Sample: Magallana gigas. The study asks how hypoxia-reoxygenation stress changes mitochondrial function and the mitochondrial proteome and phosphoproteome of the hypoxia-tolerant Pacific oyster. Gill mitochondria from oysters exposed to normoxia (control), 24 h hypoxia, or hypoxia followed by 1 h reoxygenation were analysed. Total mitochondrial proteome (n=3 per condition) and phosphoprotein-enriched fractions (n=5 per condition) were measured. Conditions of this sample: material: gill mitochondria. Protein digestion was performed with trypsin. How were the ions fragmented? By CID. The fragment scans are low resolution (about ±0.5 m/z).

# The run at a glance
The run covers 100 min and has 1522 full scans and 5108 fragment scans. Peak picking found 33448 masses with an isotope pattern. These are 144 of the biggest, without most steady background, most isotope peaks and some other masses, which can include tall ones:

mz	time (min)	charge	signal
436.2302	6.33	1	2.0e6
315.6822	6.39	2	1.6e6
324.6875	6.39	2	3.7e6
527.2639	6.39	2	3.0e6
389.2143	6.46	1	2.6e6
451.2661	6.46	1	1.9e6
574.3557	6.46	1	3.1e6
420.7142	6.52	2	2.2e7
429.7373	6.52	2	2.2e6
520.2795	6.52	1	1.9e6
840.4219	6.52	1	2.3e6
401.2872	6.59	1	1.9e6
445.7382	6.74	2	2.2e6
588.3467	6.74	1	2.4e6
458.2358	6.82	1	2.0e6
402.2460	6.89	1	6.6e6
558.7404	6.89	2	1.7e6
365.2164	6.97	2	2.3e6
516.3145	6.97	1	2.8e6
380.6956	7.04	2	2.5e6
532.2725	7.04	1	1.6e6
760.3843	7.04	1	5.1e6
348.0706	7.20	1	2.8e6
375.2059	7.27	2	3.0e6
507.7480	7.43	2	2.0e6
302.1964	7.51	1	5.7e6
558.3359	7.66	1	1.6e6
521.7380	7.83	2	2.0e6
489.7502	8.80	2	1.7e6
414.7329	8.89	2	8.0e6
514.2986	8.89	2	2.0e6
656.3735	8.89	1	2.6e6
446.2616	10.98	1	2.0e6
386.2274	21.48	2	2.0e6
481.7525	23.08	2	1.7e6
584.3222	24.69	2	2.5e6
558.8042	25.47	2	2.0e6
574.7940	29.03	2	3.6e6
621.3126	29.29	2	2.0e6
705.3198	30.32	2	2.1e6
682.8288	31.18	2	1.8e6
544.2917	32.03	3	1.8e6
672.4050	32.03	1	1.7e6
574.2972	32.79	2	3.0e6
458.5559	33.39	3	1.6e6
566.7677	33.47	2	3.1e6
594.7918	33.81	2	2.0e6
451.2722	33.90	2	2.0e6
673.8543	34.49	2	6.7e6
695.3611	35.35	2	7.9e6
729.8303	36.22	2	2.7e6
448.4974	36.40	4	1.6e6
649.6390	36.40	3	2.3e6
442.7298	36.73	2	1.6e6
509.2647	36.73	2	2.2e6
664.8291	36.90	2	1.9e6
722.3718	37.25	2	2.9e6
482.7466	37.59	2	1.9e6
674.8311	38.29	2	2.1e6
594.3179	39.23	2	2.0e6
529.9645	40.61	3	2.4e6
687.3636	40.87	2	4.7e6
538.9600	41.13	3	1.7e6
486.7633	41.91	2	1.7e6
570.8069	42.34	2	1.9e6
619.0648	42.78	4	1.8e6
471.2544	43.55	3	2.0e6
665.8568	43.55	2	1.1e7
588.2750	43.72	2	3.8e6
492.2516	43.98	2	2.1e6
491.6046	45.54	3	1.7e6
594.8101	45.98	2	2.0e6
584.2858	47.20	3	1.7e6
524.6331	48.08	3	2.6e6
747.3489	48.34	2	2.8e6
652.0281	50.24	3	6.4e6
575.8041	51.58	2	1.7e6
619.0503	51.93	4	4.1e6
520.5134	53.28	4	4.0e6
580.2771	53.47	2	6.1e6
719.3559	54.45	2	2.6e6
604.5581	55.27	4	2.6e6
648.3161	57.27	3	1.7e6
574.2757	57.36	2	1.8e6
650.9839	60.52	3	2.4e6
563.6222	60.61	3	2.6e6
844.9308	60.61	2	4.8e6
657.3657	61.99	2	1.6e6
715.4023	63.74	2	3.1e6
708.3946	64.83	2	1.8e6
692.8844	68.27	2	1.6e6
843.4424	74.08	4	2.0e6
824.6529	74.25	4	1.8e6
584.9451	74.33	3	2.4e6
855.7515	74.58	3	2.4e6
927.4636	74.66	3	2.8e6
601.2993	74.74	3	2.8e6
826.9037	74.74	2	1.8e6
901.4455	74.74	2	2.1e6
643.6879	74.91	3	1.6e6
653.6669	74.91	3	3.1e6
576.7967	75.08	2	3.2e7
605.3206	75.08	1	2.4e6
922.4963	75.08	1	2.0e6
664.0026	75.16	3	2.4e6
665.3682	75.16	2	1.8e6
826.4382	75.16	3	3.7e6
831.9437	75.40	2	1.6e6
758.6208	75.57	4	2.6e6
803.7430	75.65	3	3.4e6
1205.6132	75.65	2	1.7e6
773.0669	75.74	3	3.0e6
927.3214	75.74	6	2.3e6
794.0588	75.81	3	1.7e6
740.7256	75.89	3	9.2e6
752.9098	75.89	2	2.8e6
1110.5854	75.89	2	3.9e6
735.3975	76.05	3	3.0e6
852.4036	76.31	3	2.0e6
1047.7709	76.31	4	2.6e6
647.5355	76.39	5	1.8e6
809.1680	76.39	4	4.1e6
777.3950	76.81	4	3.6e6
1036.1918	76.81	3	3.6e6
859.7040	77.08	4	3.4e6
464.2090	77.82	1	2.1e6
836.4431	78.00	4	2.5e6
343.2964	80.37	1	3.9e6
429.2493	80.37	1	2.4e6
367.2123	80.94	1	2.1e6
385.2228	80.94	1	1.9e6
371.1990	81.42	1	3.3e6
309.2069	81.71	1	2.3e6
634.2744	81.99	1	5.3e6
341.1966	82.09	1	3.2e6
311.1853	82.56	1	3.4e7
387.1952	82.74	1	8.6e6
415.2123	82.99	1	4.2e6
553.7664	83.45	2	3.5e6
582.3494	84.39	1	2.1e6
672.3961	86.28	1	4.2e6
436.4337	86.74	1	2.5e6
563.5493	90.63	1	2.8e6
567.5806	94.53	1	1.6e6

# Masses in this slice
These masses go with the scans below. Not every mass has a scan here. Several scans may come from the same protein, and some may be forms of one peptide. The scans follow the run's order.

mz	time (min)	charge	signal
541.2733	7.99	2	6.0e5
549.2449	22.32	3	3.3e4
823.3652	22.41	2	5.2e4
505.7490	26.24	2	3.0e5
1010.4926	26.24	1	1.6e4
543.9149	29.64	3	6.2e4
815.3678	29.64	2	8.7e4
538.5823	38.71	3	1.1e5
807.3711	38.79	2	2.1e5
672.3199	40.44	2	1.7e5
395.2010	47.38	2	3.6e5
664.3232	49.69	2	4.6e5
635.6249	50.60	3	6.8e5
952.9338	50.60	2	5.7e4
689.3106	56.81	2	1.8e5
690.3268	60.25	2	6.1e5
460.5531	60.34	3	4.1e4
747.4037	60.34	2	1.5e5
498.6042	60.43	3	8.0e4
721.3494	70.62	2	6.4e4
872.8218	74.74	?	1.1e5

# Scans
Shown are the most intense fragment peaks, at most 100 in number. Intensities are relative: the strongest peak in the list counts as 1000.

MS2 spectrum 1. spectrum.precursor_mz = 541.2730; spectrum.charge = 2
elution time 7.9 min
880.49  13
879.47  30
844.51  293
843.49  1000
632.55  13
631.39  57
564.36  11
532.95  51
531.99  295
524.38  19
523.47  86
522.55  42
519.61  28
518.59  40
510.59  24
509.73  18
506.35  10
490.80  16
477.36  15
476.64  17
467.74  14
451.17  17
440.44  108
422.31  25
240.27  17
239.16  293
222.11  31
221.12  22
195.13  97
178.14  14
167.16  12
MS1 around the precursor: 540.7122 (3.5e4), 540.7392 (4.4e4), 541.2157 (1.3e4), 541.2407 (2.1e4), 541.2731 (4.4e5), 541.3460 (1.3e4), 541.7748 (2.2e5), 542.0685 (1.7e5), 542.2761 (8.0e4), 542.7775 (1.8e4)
Best hit: THPDLGTGQR
Certainty: 0.90
Alternative assignments: n/a
Protein: Aminopeptidase N (A0A8W8MFB7, Magallana gigas)
Peak assignments:
| m/z | ion |
|---|---|
| 843.49 | y8 |
| 531.99 | precursor-H2O^2 |
| 239.16 | b2 |
| 844.51 | y8 iso1 |
| 631.39 | y6 |
| 222.11 | b2-NH3 |
| 879.47 | a9 |
| 422.31 | y8^2 |
| 221.12 | b2-H2O |
| 632.55 | y6 iso1 |
| 564.36 | b5 |

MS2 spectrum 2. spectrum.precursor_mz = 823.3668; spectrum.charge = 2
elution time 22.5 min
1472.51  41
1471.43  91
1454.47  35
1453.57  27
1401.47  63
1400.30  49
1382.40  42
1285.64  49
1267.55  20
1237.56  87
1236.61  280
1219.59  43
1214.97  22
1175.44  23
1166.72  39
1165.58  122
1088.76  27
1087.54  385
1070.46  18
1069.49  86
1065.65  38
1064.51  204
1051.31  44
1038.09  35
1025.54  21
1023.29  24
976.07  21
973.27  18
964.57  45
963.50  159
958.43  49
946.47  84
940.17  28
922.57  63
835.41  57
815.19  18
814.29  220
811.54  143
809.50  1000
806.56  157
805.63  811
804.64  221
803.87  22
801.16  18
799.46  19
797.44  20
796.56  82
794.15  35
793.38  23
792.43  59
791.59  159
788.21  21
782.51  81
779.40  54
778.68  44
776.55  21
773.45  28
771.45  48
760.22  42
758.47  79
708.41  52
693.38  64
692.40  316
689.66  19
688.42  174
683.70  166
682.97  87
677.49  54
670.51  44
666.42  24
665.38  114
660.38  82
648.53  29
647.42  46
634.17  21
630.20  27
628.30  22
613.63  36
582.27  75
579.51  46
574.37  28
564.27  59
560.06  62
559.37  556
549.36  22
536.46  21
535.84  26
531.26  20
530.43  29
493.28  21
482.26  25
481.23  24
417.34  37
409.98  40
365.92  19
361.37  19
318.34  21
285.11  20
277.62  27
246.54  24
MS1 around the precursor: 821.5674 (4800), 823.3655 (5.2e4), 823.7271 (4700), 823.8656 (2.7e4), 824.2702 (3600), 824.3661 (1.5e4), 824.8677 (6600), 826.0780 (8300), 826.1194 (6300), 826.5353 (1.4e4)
Best hit: VYM[+15.9949]ATTQM[+15.9949]EPTDAR
Certainty: 0.99
Alternative assignments: n/a
Protein: Aminopeptidase N (A0A8W8MFB7, Magallana gigas)
Peak assignments:
| m/z | ion |
|---|---|
| 559.37 | y5 |
| 1087.54 | b9 |
| 692.40 | y12^2 |
| 1236.61 | y11 |
| 814.29 | precursor-H2O^2 |
| 1064.51 | y9 |
| 688.42 | y6 |
| 963.50 | y8 |
| 811.54 | b7 |
| 1165.58 | y10 |
| 665.38 | b6-H2O |
| 1237.56 | y11 iso1 |
| 1069.49 | b9-H2O |
| 946.47 | y8-NH3 |
| 582.27 | b5 |
| 564.27 | b5-H2O |
| 835.41 | y7 |
| 958.43 | b8 |
| 1285.64 | b11 |
| 964.57 | y8 iso1 |
| 1219.59 | y11-NH3 |
| 1166.72 | y10 iso1 |
| 1065.65 | y9 iso1 |
| 482.26 | y8^2 |
| 666.42 | b6-H2O iso1 |
| 481.23 | b4 |

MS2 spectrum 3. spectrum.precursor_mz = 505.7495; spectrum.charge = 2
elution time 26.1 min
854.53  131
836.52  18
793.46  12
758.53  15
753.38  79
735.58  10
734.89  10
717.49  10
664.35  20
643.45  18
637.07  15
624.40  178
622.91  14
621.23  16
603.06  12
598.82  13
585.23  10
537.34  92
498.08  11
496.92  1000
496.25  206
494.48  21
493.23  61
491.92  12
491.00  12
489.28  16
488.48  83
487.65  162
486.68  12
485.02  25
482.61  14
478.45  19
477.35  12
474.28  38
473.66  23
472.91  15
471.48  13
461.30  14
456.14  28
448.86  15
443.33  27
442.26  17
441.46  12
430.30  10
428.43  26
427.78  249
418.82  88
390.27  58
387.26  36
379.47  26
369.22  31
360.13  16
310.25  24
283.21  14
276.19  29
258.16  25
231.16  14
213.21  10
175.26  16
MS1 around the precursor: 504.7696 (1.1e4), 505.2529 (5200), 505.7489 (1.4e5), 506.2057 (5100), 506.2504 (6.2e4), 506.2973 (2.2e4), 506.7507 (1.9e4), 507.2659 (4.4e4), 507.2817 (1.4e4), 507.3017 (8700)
Best hit: GVTESFNTR
Certainty: 0.99
Alternative assignments: n/a
Protein: Aminopeptidase N (A0A8W8MFB7, Magallana gigas)
Peak assignments:
| m/z | ion |
|---|---|
| 496.92 | precursor-H2O^2 |
| 427.78 | y7^2 |
| 624.40 | y5 |
| 854.53 | y7 |
| 537.34 | y4 |
| 418.82 | y7-H2O^2 |
| 753.38 | y6 |
| 390.27 | y3 |
| 474.28 | b5 |
| 387.26 | b4 |
| 369.22 | b4-H2O |
| 276.19 | y2 |
| 456.14 | b5-H2O |
| 258.16 | b3 |

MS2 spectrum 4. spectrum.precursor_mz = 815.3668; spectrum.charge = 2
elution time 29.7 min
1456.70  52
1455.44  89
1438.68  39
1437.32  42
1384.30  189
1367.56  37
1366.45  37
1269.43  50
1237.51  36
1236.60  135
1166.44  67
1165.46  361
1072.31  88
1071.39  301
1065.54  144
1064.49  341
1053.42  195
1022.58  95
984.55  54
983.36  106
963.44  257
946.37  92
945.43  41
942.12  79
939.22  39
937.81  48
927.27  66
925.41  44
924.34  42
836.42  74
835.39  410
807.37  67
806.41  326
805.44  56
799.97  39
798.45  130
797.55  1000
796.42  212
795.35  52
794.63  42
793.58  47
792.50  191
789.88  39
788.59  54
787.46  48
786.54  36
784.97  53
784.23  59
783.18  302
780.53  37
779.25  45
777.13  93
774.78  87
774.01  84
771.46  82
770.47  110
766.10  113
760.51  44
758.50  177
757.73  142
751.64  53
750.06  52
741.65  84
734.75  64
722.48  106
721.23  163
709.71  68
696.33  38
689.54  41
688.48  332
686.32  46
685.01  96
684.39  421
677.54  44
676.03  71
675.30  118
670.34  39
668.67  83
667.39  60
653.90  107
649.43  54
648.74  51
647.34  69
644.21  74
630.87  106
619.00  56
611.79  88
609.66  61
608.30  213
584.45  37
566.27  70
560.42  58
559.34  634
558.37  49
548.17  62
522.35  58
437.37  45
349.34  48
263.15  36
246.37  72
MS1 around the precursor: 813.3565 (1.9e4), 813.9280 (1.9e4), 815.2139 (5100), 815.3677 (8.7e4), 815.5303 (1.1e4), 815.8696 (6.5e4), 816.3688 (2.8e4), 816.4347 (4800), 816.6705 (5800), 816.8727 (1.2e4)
Relative to scan 2, this peptide measures about 16.00 Da lighter. The peaks in common include scan 2's y5, y6, y7, y8, y9, y10 and y11. Shifted by that mass, divided by the ion's charge: that scan's b5 to 566.27, b7 to 795.35, b9 to 1071.39, y12^2 to 684.39.
Best hit: VYMATTQM[+15.9949]EPTDAR
Certainty: 0.99
Alternative assignments: n/a
Protein: Aminopeptidase N (A0A8W8MFB7, Magallana gigas)
Peak assignments:
| m/z | ion |
|---|---|
| 559.34 | y5 |
| 684.39 | y12^2 |
| 835.39 | y7 |
| 1165.46 | y10 |
| 1064.49 | y9 |
| 688.48 | y6 |
| 806.41 | precursor-H2O^2 |
| 1071.39 | b9 |
| 963.44 | y8 |
| 1053.42 | b9-H2O |
| 1065.54 | y9 iso1 |
| 1236.60 | y11 |
| 675.30 | y12-H2O^2 |
| 766.10 | y13^2 |
| 946.37 | y8-NH3 |
| 1072.31 | b9 iso1 |
| 836.42 | y7 iso1 |
| 566.27 | b5 |
| 1166.44 | y10 iso1 |
| 667.39 | b6 |
| 560.42 | y5 iso1 |
| 649.43 | b6-H2O |
| 795.35 | b7 |
| 925.41 | b8-NH3 |
| 924.34 | b8-H2O |
| 945.43 | y8-H2O |
| 689.54 | y6 iso1 |
| 670.34 | y6-H2O |
| 1438.68 | b13-NH3 |
| 1237.51 | y11 iso1 |
| 263.15 | b2 |

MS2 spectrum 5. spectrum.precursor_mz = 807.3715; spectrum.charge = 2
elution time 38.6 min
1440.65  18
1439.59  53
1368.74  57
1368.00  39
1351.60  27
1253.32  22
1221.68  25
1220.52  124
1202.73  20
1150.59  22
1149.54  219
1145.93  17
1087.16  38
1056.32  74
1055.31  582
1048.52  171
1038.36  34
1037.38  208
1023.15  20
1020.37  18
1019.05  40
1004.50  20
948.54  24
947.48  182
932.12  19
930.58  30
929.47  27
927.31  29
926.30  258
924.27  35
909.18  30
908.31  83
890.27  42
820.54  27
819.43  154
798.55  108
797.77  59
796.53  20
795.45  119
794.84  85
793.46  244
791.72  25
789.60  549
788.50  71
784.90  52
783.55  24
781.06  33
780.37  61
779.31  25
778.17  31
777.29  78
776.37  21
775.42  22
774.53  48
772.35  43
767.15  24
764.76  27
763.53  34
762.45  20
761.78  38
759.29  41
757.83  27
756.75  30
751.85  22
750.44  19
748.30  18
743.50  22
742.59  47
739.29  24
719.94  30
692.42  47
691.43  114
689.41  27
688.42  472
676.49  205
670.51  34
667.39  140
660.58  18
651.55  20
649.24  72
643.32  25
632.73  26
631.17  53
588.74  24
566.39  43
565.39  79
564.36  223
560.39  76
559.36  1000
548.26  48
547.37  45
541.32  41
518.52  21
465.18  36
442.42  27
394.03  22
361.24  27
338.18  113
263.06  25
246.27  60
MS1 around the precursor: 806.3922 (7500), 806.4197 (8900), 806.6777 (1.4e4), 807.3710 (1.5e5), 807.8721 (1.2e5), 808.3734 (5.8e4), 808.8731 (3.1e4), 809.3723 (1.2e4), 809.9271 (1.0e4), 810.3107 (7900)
Against scan 4, the neutral mass is about 15.99 Da lighter. The peaks in common include scan 4's b6, b7, y5 and y6. Shifted by that mass: that scan's b9 to 1055.31, y7 to 819.43, y8 to 947.48, y9 to 1048.52, y10 to 1149.54.
Best hit: VYMATTQMEPTDAR
Certainty: 0.99
Alternative assignments: n/a
Protein: Aminopeptidase N (A0A8W8MFB7, Magallana gigas)
Peak assignments:
| m/z | ion |
|---|---|
| 559.36 | y5 |
| 1055.31 | b9 |
| 688.42 | y6 |
| 1149.54 | y10 |
| 1037.38 | b9-H2O |
| 676.49 | y12^2 |
| 947.48 | y8 |
| 1048.52 | y9 |
| 819.43 | y7 |
| 667.39 | b6 |
| 1220.52 | y11 |
| 795.45 | b7 |
| 798.55 | precursor-H2O^2 |
| 908.31 | b8-H2O |
| 560.39 | y5 iso1 |
| 1056.32 | b9 iso1 |
| 246.27 | y2 |
| 1368.74 | b12 |
| 1439.59 | b13 |
| 548.26 | b5-H2O |
| 541.32 | y5-H2O |
| 465.18 | b4 |
| 1038.36 | b9-H2O iso1 |
| 909.18 | b8-H2O iso1 |
| 361.24 | y3 |
| 820.54 | y7 iso1 |
| 929.47 | y8-H2O |
| 689.41 | y6 iso1 |
| 1221.68 | y11 iso1 |
| 948.54 | y8 iso1 |
| 1150.59 | y10 iso1 |
| 796.53 | b7 iso1 |
| 1440.65 | b13 iso1 |

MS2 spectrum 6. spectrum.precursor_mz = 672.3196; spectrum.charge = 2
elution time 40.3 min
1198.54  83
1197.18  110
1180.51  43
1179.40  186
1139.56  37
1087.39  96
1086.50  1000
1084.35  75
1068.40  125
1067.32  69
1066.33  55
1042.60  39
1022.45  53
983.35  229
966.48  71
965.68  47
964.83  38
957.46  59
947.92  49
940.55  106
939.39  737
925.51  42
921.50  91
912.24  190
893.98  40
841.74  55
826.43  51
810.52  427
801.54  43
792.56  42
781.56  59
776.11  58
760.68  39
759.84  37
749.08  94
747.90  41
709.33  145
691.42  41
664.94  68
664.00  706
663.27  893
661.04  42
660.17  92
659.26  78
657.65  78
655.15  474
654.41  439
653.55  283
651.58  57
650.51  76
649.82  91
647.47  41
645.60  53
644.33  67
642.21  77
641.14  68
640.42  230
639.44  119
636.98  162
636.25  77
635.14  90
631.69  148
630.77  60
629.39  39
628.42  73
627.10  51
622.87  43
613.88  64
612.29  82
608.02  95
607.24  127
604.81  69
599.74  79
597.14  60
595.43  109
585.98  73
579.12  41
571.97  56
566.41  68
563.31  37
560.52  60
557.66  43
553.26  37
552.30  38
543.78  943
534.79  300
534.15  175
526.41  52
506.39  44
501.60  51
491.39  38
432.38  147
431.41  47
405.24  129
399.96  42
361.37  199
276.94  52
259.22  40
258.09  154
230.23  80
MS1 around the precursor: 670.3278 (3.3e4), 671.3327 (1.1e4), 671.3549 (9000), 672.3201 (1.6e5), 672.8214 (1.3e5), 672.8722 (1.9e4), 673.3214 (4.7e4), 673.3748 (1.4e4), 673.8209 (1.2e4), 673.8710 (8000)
Best hit: AWM[+15.9949]ETNYATIK
Certainty: 0.99
Alternative assignments: n/a
Protein: Aminopeptidase N (A0A8W8MFB7, Magallana gigas)
Peak assignments:
| m/z | ion |
|---|---|
| 1086.50 | y9 |
| 543.78 | y9^2 |
| 663.27 | precursor-H2O^2 |
| 939.39 | y8 |
| 810.52 | y7 |
| 983.35 | b8 |
| 361.37 | y3 |
| 912.24 | b7 |
| 1179.40 | b10-H2O |
| 534.15 | b4 |
| 636.98 | y10^2 |
| 258.09 | b2 |
| 432.38 | y4 |
| 709.33 | y6 |
| 405.24 | b3 |
| 607.24 | a5 |
| 1068.40 | y9-H2O |
| 595.43 | y5 |
| 940.55 | y8 iso1 |
| 1087.39 | y9 iso1 |
| 749.08 | b6 |
| 921.50 | y8-H2O |
| 635.14 | b5 |
| 230.23 | a2 |
| 1084.35 | b9 |
| 1067.32 | b9-NH3 |
| 1066.33 | b9-H2O |
| 691.42 | y6-H2O |

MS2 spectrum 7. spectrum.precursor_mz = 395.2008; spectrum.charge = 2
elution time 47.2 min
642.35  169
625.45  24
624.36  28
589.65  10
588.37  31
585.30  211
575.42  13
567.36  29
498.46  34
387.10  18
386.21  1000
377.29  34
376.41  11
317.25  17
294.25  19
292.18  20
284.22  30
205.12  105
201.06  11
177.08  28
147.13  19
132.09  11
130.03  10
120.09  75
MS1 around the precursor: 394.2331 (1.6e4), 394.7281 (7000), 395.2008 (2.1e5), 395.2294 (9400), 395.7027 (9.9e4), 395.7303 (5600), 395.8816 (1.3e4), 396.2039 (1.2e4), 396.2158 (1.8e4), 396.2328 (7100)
Best hit: FGSGFFK
Certainty: 0.99
Alternative assignments: n/a
Protein: Aminopeptidase N (A0A8W8MFB7, Magallana gigas)
Peak assignments:
| m/z | ion |
|---|---|
| 386.21 | precursor-H2O^2 |
| 585.30 | y5 |
| 642.35 | y6 |
| 205.12 | b2 |
| 284.22 | y5-H2O^2 |
| 567.36 | y5-H2O |
| 177.08 | a2 |
| 624.36 | y6-H2O |
| 292.18 | b3 |
| 147.13 | y1 |
| 294.25 | y2 |

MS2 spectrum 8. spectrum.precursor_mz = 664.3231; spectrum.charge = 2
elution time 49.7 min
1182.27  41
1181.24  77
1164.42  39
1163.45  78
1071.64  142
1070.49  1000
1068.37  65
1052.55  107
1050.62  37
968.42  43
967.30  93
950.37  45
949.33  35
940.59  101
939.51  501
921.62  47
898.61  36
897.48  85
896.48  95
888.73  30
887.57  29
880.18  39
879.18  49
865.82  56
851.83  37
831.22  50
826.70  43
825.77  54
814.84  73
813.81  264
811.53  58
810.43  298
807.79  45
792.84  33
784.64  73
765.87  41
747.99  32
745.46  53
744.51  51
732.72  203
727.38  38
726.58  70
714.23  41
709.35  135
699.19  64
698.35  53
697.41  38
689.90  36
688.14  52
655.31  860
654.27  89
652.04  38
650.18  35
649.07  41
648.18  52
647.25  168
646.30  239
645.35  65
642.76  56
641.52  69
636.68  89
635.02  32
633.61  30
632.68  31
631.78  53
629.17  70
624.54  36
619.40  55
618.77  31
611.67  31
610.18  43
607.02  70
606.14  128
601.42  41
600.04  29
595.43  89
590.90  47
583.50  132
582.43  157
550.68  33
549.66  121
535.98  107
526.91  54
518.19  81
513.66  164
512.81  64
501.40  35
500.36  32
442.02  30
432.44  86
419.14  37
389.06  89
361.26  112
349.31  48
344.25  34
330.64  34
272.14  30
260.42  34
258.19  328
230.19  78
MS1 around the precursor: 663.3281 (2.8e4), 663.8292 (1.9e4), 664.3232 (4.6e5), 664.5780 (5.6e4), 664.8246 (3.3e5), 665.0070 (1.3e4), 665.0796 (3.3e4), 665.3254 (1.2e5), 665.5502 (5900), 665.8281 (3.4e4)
Against scan 6, the neutral mass is about 15.99 Da lighter. The peaks in common include scan 6's b2, y3, y4, y5, y6, y7 and y8. Shifted by that mass: that scan's b3 to 389.06, b4 to 518.19, b5 to 619.40, b7 to 896.48, b8 to 967.30.
Best hit: AWMETNYATIK
Certainty: 0.99
Alternative assignments: n/a
Protein: Aminopeptidase N (A0A8W8MFB7, Magallana gigas)
Peak assignments:
| m/z | ion |
|---|---|
| 1070.49 | y9 |
| 655.31 | precursor-H2O^2 |
| 939.51 | y8 |
| 258.19 | b2 |
| 810.43 | y7 |
| 1071.64 | y9 iso1 |
| 709.35 | y6 |
| 361.26 | y3 |
| 1052.55 | y9-H2O |
| 535.98 | y9^2 |
| 940.59 | y8 iso1 |
| 896.48 | b7 |
| 967.30 | b8 |
| 595.43 | y5 |
| 389.06 | b3 |
| 432.44 | y4 |
| 518.19 | b4 |
| 230.19 | a2 |
| 1163.45 | b10-H2O |
| 1068.37 | b9 |
| 811.53 | y7 iso1 |
| 619.40 | b5 |
| 950.37 | b8-NH3 |
| 968.42 | b8 iso1 |
| 949.33 | b8-H2O |
| 344.25 | y3-NH3 |

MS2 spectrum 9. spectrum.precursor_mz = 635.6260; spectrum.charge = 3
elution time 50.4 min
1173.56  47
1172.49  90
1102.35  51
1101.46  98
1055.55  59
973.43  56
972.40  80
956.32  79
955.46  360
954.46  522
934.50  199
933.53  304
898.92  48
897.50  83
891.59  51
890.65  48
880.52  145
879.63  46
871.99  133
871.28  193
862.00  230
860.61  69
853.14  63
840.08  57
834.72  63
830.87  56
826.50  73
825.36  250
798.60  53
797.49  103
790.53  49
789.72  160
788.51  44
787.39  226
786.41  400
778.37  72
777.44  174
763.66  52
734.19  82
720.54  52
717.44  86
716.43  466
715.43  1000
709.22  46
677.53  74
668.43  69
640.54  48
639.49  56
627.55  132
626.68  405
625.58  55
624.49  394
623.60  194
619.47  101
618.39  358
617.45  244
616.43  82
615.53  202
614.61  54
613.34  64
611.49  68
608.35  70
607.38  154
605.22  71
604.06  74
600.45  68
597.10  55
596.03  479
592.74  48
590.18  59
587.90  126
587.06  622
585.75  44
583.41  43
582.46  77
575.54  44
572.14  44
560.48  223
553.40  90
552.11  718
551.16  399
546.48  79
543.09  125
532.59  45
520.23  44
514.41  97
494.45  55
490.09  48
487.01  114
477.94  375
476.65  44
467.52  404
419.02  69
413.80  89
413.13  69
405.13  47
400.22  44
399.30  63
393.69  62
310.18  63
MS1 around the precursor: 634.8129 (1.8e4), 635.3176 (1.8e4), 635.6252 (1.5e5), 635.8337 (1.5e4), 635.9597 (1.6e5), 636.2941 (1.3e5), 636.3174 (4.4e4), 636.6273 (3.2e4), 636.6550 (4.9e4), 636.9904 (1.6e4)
Best hit: EGGQREWEFAYNQYK
Certainty: 0.99
Alternative assignments: n/a
Protein: Aminopeptidase N (A0A8W8MFB7, Magallana gigas)
Peak assignments:
| m/z | ion |
|---|---|
| 715.43 | y5 |
| 552.11 | y4 |
| 596.03 | b10^2 |
| 716.43 | y5 iso1 |
| 467.52 | y7^2 |
| 786.41 | y6 |
| 477.94 | b8-H2O^2 |
| 933.53 | y7 |
| 825.36 | b7-H2O |
| 787.39 | y6 iso1 |
| 560.48 | b9^2 |
| 934.50 | y7 iso1 |
| 487.01 | b8^2 |
| 1101.46 | b9-H2O |
| 1172.49 | b10-H2O |
| 734.19 | b12^2 |
| 972.40 | b8 |
| 826.50 | b7-H2O iso1 |
| 310.18 | y2 |
| 973.43 | b8 iso1 |
| 1102.35 | b9-H2O iso1 |
| 1173.56 | b10-H2O iso1 |

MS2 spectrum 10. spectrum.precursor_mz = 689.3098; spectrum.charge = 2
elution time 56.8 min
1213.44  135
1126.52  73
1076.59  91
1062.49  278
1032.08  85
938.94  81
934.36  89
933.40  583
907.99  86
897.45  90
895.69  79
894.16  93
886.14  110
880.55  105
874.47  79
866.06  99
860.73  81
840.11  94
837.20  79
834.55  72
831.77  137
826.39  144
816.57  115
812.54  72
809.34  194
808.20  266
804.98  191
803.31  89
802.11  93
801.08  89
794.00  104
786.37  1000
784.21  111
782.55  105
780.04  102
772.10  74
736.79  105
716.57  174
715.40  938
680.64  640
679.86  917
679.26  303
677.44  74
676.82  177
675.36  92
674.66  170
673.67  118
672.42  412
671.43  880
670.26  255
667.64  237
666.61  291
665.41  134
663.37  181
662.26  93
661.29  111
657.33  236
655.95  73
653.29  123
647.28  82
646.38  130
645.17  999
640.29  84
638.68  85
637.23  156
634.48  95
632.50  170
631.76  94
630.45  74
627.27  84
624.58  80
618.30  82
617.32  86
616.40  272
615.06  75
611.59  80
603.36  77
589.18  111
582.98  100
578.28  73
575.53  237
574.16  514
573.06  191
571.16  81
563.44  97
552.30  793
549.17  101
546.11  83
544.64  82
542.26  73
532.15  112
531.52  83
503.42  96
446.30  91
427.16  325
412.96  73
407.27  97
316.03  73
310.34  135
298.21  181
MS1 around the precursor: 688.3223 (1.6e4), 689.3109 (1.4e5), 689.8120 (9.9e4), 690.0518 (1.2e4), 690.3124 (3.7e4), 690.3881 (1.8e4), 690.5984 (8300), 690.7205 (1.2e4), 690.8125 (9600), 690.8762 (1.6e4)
Relative to scan 9, the neutral mass is about 527.25 Da lighter. The peaks in common include that scan's y4, y5, y6 and y7.
Best hit: EWEFAYNQYK
Certainty: 0.99
Alternative assignments: n/a
Protein: Aminopeptidase N (A0A8W8MFB7, Magallana gigas)
Peak assignments:
| m/z | ion |
|---|---|
| 786.37 | y6 |
| 715.40 | y5 |
| 679.86 | precursor-H2O^2 |
| 552.30 | y4 |
| 933.40 | y7 |
| 574.16 | b4-H2O |
| 427.16 | b3-H2O |
| 1062.49 | y8 |
| 298.21 | b2-H2O |
| 663.37 | b5 |
| 716.57 | y5 iso1 |
| 826.39 | b6 |
| 934.36 | y7 iso1 |
| 316.03 | b2 |

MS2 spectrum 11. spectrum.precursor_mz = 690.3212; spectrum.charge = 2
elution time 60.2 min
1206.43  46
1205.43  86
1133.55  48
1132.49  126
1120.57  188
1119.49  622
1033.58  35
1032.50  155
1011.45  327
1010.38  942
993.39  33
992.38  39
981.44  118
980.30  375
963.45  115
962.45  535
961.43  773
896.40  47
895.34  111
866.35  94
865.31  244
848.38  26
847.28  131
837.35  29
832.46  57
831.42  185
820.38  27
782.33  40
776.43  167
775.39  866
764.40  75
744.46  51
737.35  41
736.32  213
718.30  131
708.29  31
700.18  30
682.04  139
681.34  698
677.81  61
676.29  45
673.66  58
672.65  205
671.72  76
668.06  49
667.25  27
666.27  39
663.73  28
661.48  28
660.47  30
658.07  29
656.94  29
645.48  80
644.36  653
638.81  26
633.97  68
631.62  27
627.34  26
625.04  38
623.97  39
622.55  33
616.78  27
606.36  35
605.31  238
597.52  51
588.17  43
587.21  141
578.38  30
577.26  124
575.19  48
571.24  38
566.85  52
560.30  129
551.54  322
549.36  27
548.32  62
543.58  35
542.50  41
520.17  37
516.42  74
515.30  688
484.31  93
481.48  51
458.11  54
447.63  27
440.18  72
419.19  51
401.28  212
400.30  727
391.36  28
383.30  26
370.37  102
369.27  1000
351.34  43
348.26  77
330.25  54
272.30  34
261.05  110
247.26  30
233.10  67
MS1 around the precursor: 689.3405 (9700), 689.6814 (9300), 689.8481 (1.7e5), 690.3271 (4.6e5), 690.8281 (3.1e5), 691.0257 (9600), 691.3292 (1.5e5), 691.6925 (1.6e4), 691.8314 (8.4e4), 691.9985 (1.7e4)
Best hit: LFSAWMEDPQR
Certainty: 0.90
Alternative assignments: n/a
Protein: Aminopeptidase N (A0A8W8MFB7, Magallana gigas)
Peak assignments:
| m/z | ion |
|---|---|
| 775.39 | y6 |
| 961.43 | y7 |
| 400.30 | y3 |
| 681.34 | precursor-H2O^2 |
| 515.30 | y4 |
| 644.36 | y5 |
| 1119.49 | y9 |
| 962.45 | y7 iso1 |
| 980.30 | b8 |
| 865.31 | b7 |
| 605.31 | b5 |
| 736.32 | b6 |
| 1120.57 | y9 iso1 |
| 776.43 | y6 iso1 |
| 1032.50 | y8 |
| 718.30 | b6-H2O |
| 560.30 | y9^2 |
| 981.44 | b8 iso1 |
| 261.05 | b2 |
| 866.35 | b7 iso1 |
| 1205.43 | b10 |
| 645.48 | y5 iso1 |
| 348.26 | b3 |
| 516.42 | y4 iso1 |
| 233.10 | a2 |
| 330.25 | b3-H2O |
| 419.19 | b4 |
| 1206.43 | b10 iso1 |
| 737.35 | b6 iso1 |
| 606.36 | b5 iso1 |
| 1033.58 | y8 iso1 |
| 383.30 | y3-NH3 |
| 627.34 | y5-NH3 |

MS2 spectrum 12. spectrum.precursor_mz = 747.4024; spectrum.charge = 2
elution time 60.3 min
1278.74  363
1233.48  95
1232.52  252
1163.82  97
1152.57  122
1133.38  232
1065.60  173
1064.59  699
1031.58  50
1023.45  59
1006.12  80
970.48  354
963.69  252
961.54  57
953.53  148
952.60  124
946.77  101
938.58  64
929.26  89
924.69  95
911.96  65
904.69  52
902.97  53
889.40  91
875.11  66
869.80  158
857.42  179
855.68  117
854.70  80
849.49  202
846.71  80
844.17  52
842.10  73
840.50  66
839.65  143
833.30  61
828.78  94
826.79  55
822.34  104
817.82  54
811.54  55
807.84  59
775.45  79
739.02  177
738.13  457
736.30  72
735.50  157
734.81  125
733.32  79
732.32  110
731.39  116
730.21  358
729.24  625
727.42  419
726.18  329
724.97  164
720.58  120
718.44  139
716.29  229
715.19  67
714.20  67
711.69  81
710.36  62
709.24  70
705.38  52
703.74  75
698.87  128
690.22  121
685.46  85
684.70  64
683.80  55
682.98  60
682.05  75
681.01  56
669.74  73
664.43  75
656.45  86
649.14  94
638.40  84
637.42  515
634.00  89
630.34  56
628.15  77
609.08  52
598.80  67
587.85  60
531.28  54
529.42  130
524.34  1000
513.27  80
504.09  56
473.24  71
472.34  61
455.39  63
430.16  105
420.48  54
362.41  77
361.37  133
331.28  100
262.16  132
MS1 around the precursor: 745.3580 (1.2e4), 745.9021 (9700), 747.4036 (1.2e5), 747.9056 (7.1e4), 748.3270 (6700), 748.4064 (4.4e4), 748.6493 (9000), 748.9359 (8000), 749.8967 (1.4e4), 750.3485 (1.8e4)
Best hit: SQDVTNVIIYVSR
Certainty: 0.99
Alternative assignments: n/a
Protein: Aminopeptidase N (A0A8W8MFB7, Magallana gigas)
Peak assignments:
| m/z | ion |
|---|---|
| 524.34 | y4 |
| 1064.59 | y9 |
| 637.42 | y5 |
| 738.13 | precursor-H2O^2 |
| 1278.74 | y11 |
| 970.48 | b9 |
| 726.18 | b7-H2O |
| 1232.52 | b11 |
| 963.69 | y8 |
| 1133.38 | b10 |
| 849.49 | y7 |
| 857.42 | b8 |
| 1065.60 | y9 iso1 |
| 953.53 | b9-NH3 |
| 361.37 | y3 |
| 262.16 | y2 |
| 952.60 | b9-H2O |
| 430.16 | b4 |
| 331.28 | b3 |
| 1163.82 | y10 |
| 1233.48 | b11 iso1 |
| 638.40 | y5 iso1 |
| 513.27 | b5-H2O |
| 628.15 | b6-NH3 |
| 531.28 | b5 |

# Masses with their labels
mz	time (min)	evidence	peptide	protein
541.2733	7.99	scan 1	THPDLGTGQR	Aminopeptidase N (A0A8W8MFB7)
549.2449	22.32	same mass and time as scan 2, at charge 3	VYM[+15.9949]ATTQM[+15.9949]EPTDAR	Aminopeptidase N (A0A8W8MFB7)
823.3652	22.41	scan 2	VYM[+15.9949]ATTQM[+15.9949]EPTDAR	Aminopeptidase N (A0A8W8MFB7)
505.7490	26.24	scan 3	GVTESFNTR	Aminopeptidase N (A0A8W8MFB7)
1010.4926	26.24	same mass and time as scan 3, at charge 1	GVTESFNTR	Aminopeptidase N (A0A8W8MFB7)
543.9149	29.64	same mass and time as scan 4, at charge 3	VYMATTQM[+15.9949]EPTDAR	Aminopeptidase N (A0A8W8MFB7)
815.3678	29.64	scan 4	VYMATTQM[+15.9949]EPTDAR	Aminopeptidase N (A0A8W8MFB7)
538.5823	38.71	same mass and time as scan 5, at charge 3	VYMATTQMEPTDAR	Aminopeptidase N (A0A8W8MFB7)
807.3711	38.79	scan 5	VYMATTQMEPTDAR	Aminopeptidase N (A0A8W8MFB7)
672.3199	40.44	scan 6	AWM[+15.9949]ETNYATIK	Aminopeptidase N (A0A8W8MFB7)
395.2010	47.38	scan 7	FGSGFFK	Aminopeptidase N (A0A8W8MFB7)
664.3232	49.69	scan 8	AWMETNYATIK	Aminopeptidase N (A0A8W8MFB7)
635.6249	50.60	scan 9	EGGQREWEFAYNQYK	Aminopeptidase N (A0A8W8MFB7)
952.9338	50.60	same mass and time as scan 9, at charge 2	EGGQREWEFAYNQYK	Aminopeptidase N (A0A8W8MFB7)
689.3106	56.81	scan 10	EWEFAYNQYK	Aminopeptidase N (A0A8W8MFB7)
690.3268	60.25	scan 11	LFSAWMEDPQR	Aminopeptidase N (A0A8W8MFB7)
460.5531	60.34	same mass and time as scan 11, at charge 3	LFSAWMEDPQR	Aminopeptidase N (A0A8W8MFB7)
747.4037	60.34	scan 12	SQDVTNVIIYVSR	Aminopeptidase N (A0A8W8MFB7)
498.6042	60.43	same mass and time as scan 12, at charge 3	SQDVTNVIIYVSR	Aminopeptidase N (A0A8W8MFB7)
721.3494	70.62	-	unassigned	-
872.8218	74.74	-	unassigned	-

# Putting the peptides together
- Scans 1, 2, 3, 4, 5, 6, 7, 8, 9, 10, 11 and 12: 9 peptides of Aminopeptidase N (A0A8W8MFB7, Magallana gigas). These scans cover residues 815-825, 843-857, 896-908, 931-937, 944-952, 964-973, 987-997 and 1142-1155 of its 3686 residues.